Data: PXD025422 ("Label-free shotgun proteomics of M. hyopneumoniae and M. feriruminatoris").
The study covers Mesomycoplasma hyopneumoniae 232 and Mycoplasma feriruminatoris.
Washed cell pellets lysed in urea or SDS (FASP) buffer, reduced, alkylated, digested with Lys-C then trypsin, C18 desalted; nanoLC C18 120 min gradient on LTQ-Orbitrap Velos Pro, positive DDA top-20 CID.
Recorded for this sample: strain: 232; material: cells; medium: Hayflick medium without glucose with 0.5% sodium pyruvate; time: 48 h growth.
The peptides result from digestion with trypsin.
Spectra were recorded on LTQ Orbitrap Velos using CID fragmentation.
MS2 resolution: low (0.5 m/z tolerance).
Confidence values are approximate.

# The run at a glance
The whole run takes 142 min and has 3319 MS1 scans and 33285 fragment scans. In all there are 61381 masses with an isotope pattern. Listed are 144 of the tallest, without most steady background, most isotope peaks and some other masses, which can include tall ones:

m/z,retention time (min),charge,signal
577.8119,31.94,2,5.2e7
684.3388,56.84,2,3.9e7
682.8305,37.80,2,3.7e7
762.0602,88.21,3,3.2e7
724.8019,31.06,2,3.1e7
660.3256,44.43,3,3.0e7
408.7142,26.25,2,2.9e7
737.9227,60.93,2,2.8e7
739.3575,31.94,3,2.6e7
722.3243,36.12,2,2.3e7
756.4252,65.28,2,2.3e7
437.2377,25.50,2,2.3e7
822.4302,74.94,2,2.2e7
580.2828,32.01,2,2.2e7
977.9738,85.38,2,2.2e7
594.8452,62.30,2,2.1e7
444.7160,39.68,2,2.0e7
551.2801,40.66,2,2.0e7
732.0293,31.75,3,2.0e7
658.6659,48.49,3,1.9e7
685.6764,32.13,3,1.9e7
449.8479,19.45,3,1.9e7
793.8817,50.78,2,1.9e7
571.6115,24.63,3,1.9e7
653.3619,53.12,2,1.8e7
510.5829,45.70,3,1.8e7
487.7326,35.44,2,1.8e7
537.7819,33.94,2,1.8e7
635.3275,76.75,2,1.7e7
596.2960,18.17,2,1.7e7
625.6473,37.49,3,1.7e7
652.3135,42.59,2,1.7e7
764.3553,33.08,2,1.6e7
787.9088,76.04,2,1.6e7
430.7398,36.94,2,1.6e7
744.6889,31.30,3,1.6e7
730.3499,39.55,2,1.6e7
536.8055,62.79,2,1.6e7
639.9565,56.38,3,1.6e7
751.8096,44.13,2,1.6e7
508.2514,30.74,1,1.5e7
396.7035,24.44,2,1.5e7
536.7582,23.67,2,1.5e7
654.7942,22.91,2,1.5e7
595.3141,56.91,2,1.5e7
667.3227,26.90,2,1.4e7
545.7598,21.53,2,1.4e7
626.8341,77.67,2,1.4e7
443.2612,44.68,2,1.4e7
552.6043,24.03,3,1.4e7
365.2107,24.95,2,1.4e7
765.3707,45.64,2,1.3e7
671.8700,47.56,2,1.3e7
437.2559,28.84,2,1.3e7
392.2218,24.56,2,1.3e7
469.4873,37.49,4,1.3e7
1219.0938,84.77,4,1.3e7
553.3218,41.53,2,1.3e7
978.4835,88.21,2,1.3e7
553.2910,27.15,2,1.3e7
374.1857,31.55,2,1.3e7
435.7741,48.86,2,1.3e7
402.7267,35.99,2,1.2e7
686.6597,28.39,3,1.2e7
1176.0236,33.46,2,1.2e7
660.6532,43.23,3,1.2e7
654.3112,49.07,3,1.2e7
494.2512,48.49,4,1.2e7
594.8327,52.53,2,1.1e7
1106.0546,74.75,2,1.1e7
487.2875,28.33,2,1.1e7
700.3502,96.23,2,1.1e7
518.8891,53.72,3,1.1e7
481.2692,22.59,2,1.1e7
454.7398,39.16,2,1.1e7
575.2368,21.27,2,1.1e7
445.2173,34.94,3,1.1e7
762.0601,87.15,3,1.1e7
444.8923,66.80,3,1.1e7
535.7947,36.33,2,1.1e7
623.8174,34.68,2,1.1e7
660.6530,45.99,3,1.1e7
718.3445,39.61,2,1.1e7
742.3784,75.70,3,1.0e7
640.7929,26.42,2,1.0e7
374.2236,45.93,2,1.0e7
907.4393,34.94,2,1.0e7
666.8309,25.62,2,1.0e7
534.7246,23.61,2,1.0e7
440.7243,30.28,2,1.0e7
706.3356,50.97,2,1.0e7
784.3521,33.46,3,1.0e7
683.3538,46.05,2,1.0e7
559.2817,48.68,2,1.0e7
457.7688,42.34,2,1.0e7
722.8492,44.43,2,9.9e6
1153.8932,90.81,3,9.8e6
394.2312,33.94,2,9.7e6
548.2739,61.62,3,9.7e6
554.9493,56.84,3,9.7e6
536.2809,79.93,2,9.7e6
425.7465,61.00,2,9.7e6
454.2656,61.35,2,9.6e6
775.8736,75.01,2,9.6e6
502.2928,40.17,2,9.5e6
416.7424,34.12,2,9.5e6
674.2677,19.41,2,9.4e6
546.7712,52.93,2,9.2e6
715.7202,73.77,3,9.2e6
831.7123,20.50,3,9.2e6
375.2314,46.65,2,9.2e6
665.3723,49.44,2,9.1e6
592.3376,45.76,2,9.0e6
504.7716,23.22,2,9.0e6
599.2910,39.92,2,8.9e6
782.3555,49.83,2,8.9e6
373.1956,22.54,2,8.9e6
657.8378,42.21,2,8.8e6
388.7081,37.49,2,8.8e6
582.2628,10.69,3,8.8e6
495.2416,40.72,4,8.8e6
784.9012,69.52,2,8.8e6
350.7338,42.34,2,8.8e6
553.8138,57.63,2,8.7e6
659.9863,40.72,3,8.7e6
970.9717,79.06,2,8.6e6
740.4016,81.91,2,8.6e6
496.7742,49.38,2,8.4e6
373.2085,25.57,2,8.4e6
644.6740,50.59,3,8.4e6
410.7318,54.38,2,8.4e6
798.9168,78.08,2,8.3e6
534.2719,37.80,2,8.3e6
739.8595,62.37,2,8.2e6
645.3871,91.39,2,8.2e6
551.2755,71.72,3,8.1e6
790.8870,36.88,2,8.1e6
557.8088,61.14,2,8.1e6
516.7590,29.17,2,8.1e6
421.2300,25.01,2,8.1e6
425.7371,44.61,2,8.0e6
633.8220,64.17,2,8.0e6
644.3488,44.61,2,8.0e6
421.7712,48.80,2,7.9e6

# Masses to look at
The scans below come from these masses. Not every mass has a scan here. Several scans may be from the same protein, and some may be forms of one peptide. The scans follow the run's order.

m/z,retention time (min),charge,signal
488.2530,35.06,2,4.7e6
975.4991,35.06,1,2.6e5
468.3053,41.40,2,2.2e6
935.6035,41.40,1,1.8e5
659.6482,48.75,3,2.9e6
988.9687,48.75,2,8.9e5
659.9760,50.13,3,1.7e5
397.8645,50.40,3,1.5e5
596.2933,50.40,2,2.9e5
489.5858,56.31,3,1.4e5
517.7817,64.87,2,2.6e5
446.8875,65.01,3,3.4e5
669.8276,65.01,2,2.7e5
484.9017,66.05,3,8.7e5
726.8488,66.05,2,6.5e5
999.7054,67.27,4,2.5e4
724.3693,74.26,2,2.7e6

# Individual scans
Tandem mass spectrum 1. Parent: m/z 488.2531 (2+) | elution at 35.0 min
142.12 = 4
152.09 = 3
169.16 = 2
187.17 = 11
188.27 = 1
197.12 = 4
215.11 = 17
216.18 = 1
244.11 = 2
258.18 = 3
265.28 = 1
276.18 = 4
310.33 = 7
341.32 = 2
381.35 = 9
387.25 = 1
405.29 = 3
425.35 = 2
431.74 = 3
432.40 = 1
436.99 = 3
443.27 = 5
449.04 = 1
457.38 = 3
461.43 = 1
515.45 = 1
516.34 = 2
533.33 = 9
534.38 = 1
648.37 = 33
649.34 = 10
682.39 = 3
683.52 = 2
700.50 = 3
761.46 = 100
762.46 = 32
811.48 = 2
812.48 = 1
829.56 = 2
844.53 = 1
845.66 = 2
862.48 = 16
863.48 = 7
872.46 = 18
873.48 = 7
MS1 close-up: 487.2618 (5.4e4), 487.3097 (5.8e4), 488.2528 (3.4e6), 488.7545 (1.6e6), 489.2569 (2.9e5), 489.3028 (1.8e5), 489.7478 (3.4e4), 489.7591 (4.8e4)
Candidate sequences:
1. LTLDQEEK, 99%
From: Surface lipoprotein (p65, Q5ZZN0, Mesomycoplasma hyopneumoniae)
Annotated peaks: 187.17 is a(2)+, 197.12 is b(2)-H2O+, 215.11 is b(2)+, 276.18 is y(2)+, 310.33 is b(3)-H2O+, 381.35 is y(6)++, 405.29 is y(3)+, 425.35 is b(4)-H2O+, 431.74 is y(7)++, 443.27 is b(4)+, 516.34 is y(4)-NH3+, 533.33 is y(4)+, 534.38 is y(4)+ isotope, 648.37 is y(5)+, 649.34 is y(5)+ isotope, 682.39 is b(6)-H2O+, 683.52 is b(6)-H2O+ isotope, 700.50 is b(6)+, 761.46 is y(6)+, 762.46 is y(6)+ isotope, 811.48 is b(7)-H2O+, 829.56 is b(7)+, 862.48 is y(7)+, 863.48 is y(7)+ isotope

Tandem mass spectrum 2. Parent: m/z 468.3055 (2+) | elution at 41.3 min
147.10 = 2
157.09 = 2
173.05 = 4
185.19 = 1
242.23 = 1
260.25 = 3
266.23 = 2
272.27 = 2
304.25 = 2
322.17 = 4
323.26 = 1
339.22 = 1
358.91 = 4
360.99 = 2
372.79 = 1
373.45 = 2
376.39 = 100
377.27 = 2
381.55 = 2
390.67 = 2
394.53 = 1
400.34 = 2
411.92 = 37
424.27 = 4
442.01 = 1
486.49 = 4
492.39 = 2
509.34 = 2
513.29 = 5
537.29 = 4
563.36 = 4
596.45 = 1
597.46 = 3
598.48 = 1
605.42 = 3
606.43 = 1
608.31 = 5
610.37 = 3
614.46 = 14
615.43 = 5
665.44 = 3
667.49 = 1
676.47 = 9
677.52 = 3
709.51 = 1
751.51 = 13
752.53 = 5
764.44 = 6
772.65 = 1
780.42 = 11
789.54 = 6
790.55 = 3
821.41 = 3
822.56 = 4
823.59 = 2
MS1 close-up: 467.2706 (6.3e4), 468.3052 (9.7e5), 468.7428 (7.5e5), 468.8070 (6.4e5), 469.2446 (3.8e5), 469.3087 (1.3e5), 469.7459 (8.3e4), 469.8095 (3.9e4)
Candidate sequences:
1. IAHQLLLK, 98%
From: Surface lipoprotein (p65, Q5ZZN0, Mesomycoplasma hyopneumoniae)
Annotated peaks: 147.10 is y(1)+, 260.25 is y(2)+, 304.25 is b(3)-H2O+, 322.17 is b(3)+, 376.39 is y(6)++, 411.92 is y(7)++, 486.49 is y(4)+, 563.36 is b(5)+, 597.46 is y(5)-NH3+, 598.48 is y(5)-NH3+ isotope, 614.46 is y(5)+, 615.43 is y(5)+ isotope, 676.47 is b(6)+, 677.52 is b(6)+ isotope, 751.51 is y(6)+, 752.53 is y(6)+ isotope, 789.54 is b(7)+, 790.55 is b(7)+ isotope, 822.56 is y(7)+, 823.59 is y(7)+ isotope

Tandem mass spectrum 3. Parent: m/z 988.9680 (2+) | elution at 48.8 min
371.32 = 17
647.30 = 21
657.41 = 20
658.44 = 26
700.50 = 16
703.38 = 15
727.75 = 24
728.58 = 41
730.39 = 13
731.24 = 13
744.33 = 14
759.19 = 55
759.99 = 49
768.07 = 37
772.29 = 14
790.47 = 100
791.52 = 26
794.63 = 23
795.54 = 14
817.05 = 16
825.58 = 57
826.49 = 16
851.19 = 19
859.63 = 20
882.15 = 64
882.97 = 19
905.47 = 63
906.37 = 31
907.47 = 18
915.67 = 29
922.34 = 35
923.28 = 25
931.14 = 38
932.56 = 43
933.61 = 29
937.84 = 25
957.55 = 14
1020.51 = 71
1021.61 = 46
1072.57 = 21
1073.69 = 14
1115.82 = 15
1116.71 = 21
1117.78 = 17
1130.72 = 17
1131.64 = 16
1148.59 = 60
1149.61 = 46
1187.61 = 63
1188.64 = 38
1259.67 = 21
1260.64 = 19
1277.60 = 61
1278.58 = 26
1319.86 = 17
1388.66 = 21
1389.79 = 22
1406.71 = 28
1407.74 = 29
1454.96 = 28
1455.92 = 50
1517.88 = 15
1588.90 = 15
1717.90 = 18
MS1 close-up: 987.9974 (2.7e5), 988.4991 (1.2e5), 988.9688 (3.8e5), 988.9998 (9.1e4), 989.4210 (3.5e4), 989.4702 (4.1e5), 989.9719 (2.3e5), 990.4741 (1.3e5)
Relative to scan 1, the neutral mass is about 1001.43 Da heavier. Recurring here: scan 1's b(6)+. Moved by the same mass, divided by the ion's charge: that scan's y(2)+ to 1277.60 (y(11)+ here), y(3)+ to 1406.71 (y(12)+ here), y(6)++ to 882.15 (y(15)++ here), y(7)++ to 932.56 (y(16)++ here).
Candidate sequences:
1. LTLDQEEKDDSNAEELK, 99%
From: Surface lipoprotein (p65, Q5ZZN0, Mesomycoplasma hyopneumoniae)
Annotated peaks: 371.32 is y(3)-H2O+, 700.50 is b(6)+, 703.38 is y(6)+, 730.39 is b(13)++, 768.07 is y(13)++, 790.47 is y(7)+, 791.52 is y(7)+ isotope, 825.58 is y(14)++, 859.63 is b(15)++, 882.15 is y(15)++, 905.47 is y(8)+, 906.37 is y(8)+ isotope, 932.56 is y(16)++, 957.55 is b(8)+, 1020.51 is y(9)+, 1021.61 is y(9)+ isotope, 1072.57 is b(9)+, 1073.69 is b(9)+ isotope, 1148.59 is y(10)+, 1149.61 is y(10)+ isotope, 1187.61 is b(10)+, 1188.64 is b(10)+ isotope, 1259.67 is y(11)-H2O+, 1277.60 is y(11)+, 1278.58 is y(11)+ isotope, 1388.66 is b(12)+, 1406.71 is y(12)+, 1407.74 is y(12)+ isotope, 1717.90 is b(15)+

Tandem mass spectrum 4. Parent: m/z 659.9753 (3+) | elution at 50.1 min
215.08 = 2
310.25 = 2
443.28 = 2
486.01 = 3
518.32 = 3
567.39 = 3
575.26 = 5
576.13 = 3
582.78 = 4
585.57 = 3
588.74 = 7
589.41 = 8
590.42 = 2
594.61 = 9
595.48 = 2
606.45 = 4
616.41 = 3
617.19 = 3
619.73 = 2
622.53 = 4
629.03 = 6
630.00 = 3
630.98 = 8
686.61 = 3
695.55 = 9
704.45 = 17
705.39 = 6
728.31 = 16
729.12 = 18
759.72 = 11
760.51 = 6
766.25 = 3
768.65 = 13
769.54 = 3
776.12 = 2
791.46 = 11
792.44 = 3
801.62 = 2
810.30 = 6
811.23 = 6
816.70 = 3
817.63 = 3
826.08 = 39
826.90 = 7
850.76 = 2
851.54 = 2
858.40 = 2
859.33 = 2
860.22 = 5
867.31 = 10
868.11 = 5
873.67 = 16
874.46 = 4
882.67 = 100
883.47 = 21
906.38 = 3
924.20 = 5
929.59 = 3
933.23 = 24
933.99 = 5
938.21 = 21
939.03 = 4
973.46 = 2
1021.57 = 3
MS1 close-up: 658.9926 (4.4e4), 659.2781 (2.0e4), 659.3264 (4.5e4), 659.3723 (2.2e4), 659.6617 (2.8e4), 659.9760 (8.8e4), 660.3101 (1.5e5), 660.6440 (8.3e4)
Compared with scan 1, this peptide measures about 1002.41 Da heavier. Recurring here: scan 1's b(2)+ and b(4)+. Moved by the same mass, divided by the ion's charge: scan 1's y(6)++ to 882.67 (y(15)++ here), y(7)++ to 933.23 (y(16)++ here).
Candidate sequences:
1. LTLDQEEKDDSN(+0.98)AEELK, 95%
From: Surface lipoprotein (p65, Q5ZZN0, Mesomycoplasma hyopneumoniae)
Annotated peaks: 215.08 is b(2)+, 310.25 is b(3)-H2O+, 443.28 is b(4)+, 518.32 is y(4)+, 589.41 is y(5)+, 590.42 is y(5)+ isotope, 594.61 is b(10)++, 695.55 is b(12)++ or y(12)-H2O++, 704.45 is y(6)+, 705.39 is y(6)+ isotope, 759.72 is y(13)-H2O++ or y(13)-NH3++, 768.65 is y(13)++, 791.46 is y(7)+, 792.44 is y(7)+ isotope, 826.08 is y(14)++, 873.67 is y(15)-H2O++, 882.67 is y(15)++, 906.38 is y(8)+, 933.23 is y(16)++, 1021.57 is y(9)+

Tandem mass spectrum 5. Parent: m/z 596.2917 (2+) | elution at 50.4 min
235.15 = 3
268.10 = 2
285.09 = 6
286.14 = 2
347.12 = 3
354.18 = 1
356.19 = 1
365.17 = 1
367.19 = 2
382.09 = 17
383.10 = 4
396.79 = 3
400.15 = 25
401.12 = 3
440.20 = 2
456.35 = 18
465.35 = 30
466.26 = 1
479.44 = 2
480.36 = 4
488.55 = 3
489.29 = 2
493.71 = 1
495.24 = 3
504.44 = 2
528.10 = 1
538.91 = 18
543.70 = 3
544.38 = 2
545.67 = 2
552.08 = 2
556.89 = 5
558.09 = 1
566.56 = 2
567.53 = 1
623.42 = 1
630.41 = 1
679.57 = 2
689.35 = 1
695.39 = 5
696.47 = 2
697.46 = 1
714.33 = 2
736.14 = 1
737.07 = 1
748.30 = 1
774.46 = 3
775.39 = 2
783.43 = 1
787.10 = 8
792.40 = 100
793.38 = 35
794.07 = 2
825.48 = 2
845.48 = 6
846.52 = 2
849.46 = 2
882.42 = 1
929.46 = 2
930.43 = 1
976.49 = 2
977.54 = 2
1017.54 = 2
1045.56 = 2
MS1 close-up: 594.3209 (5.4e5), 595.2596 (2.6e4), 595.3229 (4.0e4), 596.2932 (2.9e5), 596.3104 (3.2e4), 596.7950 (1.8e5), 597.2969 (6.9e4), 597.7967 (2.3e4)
Candidate sequences:
1. DFHPSIQGYK, 99%
From: Surface lipoprotein (p65, Q5ZZN0, Mesomycoplasma hyopneumoniae)
Annotated peaks: 235.15 is a(2)+, 367.19 is y(3)+, 382.09 is b(3)-H2O+, 396.79 is y(7)++, 400.15 is b(3)+, 401.12 is b(3)+ isotope, 456.35 is y(8)-H2O++, 465.35 is y(8)++, 495.24 is y(4)+, 538.91 is y(9)++, 695.39 is y(6)+, 696.47 is y(6)+ isotope, 774.46 is y(7)-H2O+, 792.40 is y(7)+, 793.38 is y(7)+ isotope, 929.46 is y(8)+, 930.43 is y(8)+ isotope, 1045.56 is b(9)+

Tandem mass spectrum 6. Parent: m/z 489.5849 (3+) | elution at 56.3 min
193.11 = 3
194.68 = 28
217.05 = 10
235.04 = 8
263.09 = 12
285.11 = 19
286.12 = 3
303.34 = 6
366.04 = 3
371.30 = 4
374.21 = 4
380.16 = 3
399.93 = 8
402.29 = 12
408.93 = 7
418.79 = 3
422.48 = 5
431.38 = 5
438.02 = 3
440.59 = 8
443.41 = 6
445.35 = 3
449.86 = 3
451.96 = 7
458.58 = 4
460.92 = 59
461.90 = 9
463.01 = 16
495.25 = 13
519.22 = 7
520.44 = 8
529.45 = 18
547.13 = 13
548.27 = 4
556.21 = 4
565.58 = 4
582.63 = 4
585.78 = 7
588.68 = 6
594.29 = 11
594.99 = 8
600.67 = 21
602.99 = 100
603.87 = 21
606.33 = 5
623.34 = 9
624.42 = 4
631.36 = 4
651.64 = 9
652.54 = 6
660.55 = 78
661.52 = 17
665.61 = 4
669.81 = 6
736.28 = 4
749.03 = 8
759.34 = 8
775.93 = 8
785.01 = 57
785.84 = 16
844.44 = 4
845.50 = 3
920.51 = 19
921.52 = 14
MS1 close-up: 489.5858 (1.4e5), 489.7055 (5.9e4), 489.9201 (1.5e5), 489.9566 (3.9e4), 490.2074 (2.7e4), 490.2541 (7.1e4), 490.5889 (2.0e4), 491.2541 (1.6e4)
Candidate sequences:
1. FDFHPSIQGYKK, 99%
From: Surface lipoprotein (p65, Q5ZZN0, Mesomycoplasma hyopneumoniae)
Annotated peaks: 235.04 is a(2)+, 263.09 is b(2)+, 402.29 is y(10)+++, 460.92 is y(8)++, 495.25 is y(4)+, 520.44 is y(9)-H2O++, 529.45 is y(9)++, 547.13 is b(4)+, 548.27 is b(4)+ isotope, 594.29 is y(10)-NH3++ or y(10)-H2O++, 602.99 is y(10)++, 606.33 is y(5)-NH3+, 623.34 is y(5)+, 624.42 is y(5)+ isotope, 660.55 is y(11)++, 844.44 is b(7)+, 920.51 is y(8)+

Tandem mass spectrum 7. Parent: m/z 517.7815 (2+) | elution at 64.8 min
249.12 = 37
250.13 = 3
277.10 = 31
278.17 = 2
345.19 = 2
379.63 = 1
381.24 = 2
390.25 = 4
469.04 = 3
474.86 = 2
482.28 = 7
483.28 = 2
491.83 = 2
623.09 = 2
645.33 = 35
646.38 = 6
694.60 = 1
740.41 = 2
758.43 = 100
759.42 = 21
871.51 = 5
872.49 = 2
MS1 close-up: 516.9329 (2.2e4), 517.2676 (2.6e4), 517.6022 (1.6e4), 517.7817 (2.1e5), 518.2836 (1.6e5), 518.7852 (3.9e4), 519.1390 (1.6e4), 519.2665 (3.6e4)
Candidate sequences:
1. YLLYTYAK, 99%
From: Surface lipoprotein (p65, Q5ZZN0, Mesomycoplasma hyopneumoniae)
Annotated peaks: 249.12 is a(2)+, 277.10 is b(2)+, 381.24 is y(3)+, 390.25 is b(3)+, 482.28 is y(4)+, 483.28 is y(4)+ isotope, 645.33 is y(5)+, 646.38 is y(5)+ isotope, 740.41 is y(6)-H2O+, 758.43 is y(6)+, 759.42 is y(6)+ isotope, 871.51 is y(7)+, 872.49 is y(7)+ isotope

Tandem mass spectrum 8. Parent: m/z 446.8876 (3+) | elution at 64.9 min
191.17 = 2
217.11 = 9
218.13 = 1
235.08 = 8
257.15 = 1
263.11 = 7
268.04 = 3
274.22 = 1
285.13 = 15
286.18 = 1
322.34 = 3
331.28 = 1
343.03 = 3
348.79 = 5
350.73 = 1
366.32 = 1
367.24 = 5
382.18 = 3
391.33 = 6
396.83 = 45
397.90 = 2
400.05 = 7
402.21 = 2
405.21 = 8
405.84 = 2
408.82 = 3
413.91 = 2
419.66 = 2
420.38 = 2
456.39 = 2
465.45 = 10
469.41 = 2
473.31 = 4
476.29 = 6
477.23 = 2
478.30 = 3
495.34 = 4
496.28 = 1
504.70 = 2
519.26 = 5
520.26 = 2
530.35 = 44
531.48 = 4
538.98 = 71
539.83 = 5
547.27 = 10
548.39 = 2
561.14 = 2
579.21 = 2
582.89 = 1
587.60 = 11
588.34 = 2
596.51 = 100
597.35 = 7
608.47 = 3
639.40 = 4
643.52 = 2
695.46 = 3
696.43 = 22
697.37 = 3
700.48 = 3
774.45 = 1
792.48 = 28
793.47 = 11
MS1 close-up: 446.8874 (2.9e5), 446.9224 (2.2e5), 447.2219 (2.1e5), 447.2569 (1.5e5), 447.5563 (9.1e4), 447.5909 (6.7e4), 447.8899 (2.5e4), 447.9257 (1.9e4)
Against scan 6, the neutral mass is about 128.09 Da lighter. The peaks in common include that scan's b(2)+ and b(4)+. Moved by the same mass, divided by the ion's charge: scan 6's y(4)+ to 367.24 (y(3)+ here), y(5)+ to 495.34 (y(4)+ here), y(8)+ to 792.48 (y(7)+ here), y(8)++ to 396.83 (y(7)++ here), y(9)++ to 465.45 (y(8)++ here).
Candidate sequences:
1. FDFHPSIQGYK, 99%
From: Surface lipoprotein (p65, Q5ZZN0, Mesomycoplasma hyopneumoniae)
Annotated peaks: 235.08 is a(2)+, 263.11 is b(2)+, 367.24 is y(3)+, 382.18 is a(3)+, 396.83 is y(7)++, 465.45 is y(8)++, 495.34 is y(4)+, 496.28 is y(4)+ isotope, 538.98 is y(9)++, 547.27 is b(4)+, 548.39 is b(4)+ isotope, 587.60 is y(10)-H2O++ or b(10)-H2O++, 596.51 is y(10)++, 608.47 is y(5)+, 695.46 is y(6)+, 792.48 is y(7)+, 793.47 is y(7)+ isotope

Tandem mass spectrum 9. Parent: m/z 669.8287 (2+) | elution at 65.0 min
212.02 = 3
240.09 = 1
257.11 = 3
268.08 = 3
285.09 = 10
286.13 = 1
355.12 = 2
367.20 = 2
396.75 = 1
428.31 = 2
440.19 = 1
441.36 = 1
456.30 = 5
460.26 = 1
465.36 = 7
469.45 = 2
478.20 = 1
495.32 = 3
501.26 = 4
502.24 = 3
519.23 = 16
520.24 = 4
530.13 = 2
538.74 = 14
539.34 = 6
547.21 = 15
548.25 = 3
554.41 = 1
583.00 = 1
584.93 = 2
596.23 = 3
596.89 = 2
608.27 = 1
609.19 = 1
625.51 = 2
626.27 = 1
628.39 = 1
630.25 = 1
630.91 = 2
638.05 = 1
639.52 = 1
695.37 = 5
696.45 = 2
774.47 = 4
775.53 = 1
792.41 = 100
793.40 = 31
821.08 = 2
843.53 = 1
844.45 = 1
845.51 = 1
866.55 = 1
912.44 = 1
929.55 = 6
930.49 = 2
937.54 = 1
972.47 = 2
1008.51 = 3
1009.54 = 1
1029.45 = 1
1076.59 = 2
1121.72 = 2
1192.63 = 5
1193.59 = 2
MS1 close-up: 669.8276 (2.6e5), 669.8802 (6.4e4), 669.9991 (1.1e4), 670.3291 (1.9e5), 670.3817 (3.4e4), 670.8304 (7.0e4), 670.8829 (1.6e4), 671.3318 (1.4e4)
The same neutral mass as scan 8, at another charge and at about the same time. Shared peaks include that scan's b(4)+, y(3)+, y(4)+, y(6)+, y(7)+, y(8)++, y(9)++ and y(10)++.
Candidate sequences:
1. FDFHPSIQGYK, 99%
From: Surface lipoprotein (p65, Q5ZZN0, Mesomycoplasma hyopneumoniae)
Annotated peaks: 367.20 is y(3)+, 456.30 is y(8)-H2O++, 465.36 is y(8)++, 495.32 is y(4)+, 519.23 is a(4)+, 538.74 is y(9)++, 547.21 is b(4)+, 548.25 is b(4)+ isotope, 596.23 is y(10)++, 695.37 is y(6)+, 696.45 is y(6)+ isotope, 774.47 is y(7)-H2O+, 775.53 is y(7)-H2O+ isotope, 792.41 is y(7)+, 793.40 is y(7)+ isotope, 929.55 is y(8)+, 930.49 is y(8)+ isotope, 1192.63 is b(10)+, 1193.59 is b(10)+ isotope

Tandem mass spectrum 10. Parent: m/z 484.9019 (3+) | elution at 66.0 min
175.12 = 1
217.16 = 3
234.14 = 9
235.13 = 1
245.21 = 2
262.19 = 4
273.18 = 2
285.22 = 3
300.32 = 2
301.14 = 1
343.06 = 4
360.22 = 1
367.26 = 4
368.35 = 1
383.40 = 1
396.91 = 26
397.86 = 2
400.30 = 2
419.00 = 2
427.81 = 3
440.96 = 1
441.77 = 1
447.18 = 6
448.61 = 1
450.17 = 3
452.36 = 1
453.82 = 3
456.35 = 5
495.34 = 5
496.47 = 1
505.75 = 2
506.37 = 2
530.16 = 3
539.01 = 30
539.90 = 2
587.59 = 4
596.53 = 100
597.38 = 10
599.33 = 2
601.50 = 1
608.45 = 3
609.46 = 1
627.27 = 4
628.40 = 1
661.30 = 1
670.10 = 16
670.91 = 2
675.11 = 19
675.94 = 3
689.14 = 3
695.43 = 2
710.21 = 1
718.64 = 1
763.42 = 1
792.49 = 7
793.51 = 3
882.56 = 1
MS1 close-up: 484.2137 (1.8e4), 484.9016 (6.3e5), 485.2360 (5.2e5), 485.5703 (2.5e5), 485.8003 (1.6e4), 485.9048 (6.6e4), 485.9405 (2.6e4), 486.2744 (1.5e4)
Relative to scan 9, the neutral mass is about 114.04 Da heavier. Shared peaks include scan 9's y(3)+, y(4)+, y(6)+, y(7)+, y(9)++ and y(10)++.
Candidate sequences:
1. NFDFHPSIQGYK, 99%
From: Surface lipoprotein (p65, Q5ZZN0, Mesomycoplasma hyopneumoniae)
Annotated peaks: 234.14 is a(2)+, 262.19 is b(2)+, 367.26 is y(3)+, 368.35 is y(3)+ isotope, 396.91 is y(7)++, 495.34 is y(4)+, 496.47 is y(4)+ isotope, 539.01 is y(9)++, 596.53 is y(10)++, 608.45 is y(5)+, 609.46 is y(5)+ isotope, 670.10 is y(11)++, 695.43 is y(6)+, 792.49 is y(7)+, 793.51 is y(7)+ isotope

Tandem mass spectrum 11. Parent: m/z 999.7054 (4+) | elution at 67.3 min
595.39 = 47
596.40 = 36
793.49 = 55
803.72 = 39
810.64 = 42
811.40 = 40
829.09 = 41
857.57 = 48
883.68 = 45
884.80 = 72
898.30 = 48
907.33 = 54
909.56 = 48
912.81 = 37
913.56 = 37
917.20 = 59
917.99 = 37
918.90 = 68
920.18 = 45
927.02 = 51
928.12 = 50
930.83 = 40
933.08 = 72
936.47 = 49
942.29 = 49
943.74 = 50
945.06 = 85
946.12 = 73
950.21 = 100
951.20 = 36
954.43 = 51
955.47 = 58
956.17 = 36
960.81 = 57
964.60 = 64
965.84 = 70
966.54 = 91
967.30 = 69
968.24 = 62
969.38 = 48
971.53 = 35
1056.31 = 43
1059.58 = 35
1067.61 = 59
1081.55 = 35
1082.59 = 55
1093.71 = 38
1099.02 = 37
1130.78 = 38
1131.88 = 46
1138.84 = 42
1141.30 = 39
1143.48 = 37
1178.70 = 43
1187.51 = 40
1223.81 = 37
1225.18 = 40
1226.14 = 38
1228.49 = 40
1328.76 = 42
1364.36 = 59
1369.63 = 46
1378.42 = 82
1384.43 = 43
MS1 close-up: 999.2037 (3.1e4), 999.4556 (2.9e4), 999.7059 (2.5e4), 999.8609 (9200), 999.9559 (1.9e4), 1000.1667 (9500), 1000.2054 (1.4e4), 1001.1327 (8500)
Candidate sequences:
1. LTLDQEEKDDSNAEELKNTTNFDDFDENKPTYSK picked at isotope +2, 40%
2. LTLDQEEKDDSN(+0.98)AEELKNTTNFDDFDENKPTYSK picked at isotope +1, 15%
3. LTLDQEEKDDSNAEELKNTTN(+0.98)FDDFDENKPTYSK picked at isotope +1, 10%
4. LTLDQEEKDDSNAEELKN(+0.98)TTNFDDFDENKPTYSK picked at isotope +1, 10%
The 1 Da shift has two readings: isotope or deamidation.
From: Surface lipoprotein (p65, Q5ZZN0, Mesomycoplasma hyopneumoniae), if the peptide is right
Annotated peaks (best match): 595.39 is y(5)+, 966.54 is y(8)+, 1081.55 is y(9)+, 1082.59 is y(18)++, 1187.51 is b(10)+, 1228.49 is y(10)+

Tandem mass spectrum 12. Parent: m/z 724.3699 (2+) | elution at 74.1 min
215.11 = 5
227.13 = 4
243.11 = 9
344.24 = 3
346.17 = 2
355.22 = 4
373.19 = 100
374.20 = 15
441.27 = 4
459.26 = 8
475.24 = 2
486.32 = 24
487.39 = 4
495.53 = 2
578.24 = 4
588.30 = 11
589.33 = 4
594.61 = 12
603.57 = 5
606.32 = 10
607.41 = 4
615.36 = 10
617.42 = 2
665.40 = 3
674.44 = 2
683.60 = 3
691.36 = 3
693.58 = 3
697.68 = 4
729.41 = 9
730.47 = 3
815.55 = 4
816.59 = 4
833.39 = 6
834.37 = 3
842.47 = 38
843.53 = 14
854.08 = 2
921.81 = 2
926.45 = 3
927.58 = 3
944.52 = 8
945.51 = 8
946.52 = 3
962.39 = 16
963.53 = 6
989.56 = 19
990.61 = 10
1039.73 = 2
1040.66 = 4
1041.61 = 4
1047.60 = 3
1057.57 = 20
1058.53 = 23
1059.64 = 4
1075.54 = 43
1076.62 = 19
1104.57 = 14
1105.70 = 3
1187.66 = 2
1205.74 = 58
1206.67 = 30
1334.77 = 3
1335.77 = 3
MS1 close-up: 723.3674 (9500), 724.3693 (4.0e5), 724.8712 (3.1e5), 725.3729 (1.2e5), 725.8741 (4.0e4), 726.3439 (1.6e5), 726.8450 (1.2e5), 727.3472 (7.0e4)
Candidate sequences:
1. IETDFINEIPEK, 99%
From: Surface lipoprotein (p65, Q5ZZN0, Mesomycoplasma hyopneumoniae)
Annotated peaks: 215.11 is a(2)+, 243.11 is b(2)+, 344.24 is b(3)+, 355.22 is y(3)-H2O+, 373.19 is y(3)+, 374.20 is y(3)+ isotope, 441.27 is b(4)-H2O+, 459.26 is b(4)+, 486.32 is y(4)+, 487.39 is y(4)+ isotope, 578.24 is a(5)+, 588.30 is b(5)-H2O+, 589.33 is b(5)-H2O+ isotope, 606.32 is b(5)+, 607.41 is b(5)+ isotope, 615.36 is y(5)+, 691.36 is a(6)+, 729.41 is y(6)+, 730.47 is y(6)+ isotope, 815.55 is b(7)-H2O+, 833.39 is b(7)+, 834.37 is b(7)+ isotope, 842.47 is y(7)+, 843.53 is y(7)+ isotope, 944.52 is b(8)-H2O+, 945.51 is b(8)-NH3+, 946.52 is b(8)-NH3+ isotope, 962.39 is b(8)+, 963.53 is b(8)+ isotope, 989.56 is y(8)+, 990.61 is y(8)+ isotope, 1047.60 is a(9)+, 1057.57 is b(9)-H2O+, 1058.53 is b(9)-NH3+, 1059.64 is b(9)-NH3+ isotope, 1075.54 is b(9)+, 1076.62 is b(9)+ isotope, 1104.57 is y(9)+, 1105.70 is y(9)+ isotope, 1187.66 is y(10)-H2O+, 1205.74 is y(10)+, 1206.67 is y(10)+ isotope, 1334.77 is y(11)+

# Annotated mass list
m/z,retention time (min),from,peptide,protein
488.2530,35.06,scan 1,LTLDQEEK,p65
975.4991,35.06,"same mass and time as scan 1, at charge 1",LTLDQEEK,p65
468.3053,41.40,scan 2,IAHQLLLK,p65
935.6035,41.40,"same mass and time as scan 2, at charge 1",IAHQLLLK,p65
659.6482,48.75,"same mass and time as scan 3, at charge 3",LTLDQEEKDDSNAEELK,p65
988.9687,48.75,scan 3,LTLDQEEKDDSNAEELK,p65
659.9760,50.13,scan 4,LTLDQEEKDDSN(+0.98)AEELK,p65
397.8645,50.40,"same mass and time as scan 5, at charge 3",DFHPSIQGYK,p65
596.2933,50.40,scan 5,DFHPSIQGYK,p65
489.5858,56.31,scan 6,FDFHPSIQGYKK,p65
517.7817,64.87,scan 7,YLLYTYAK,p65
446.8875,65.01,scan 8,FDFHPSIQGYK,p65
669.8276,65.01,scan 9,FDFHPSIQGYK,p65
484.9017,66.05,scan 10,NFDFHPSIQGYK,p65
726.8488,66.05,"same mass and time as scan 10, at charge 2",NFDFHPSIQGYK,p65
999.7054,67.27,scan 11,LTLDQEEKDDSNAEELKNTTNFDDFDENKPTYSK picked at isotope +2 (only a guess),"p65, if the peptide is right"
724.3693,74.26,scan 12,IETDFINEIPEK,p65

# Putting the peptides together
- Scans 1, 2, 3, 4, 5, 6, 7, 8, 9, 10 and 12: 9 peptides of Surface lipoprotein (p65, Q5ZZN0, Mesomycoplasma hyopneumoniae). These scans cover residues 265-284 and 320-357 of its 627 residues. Scan 11 may belong here too.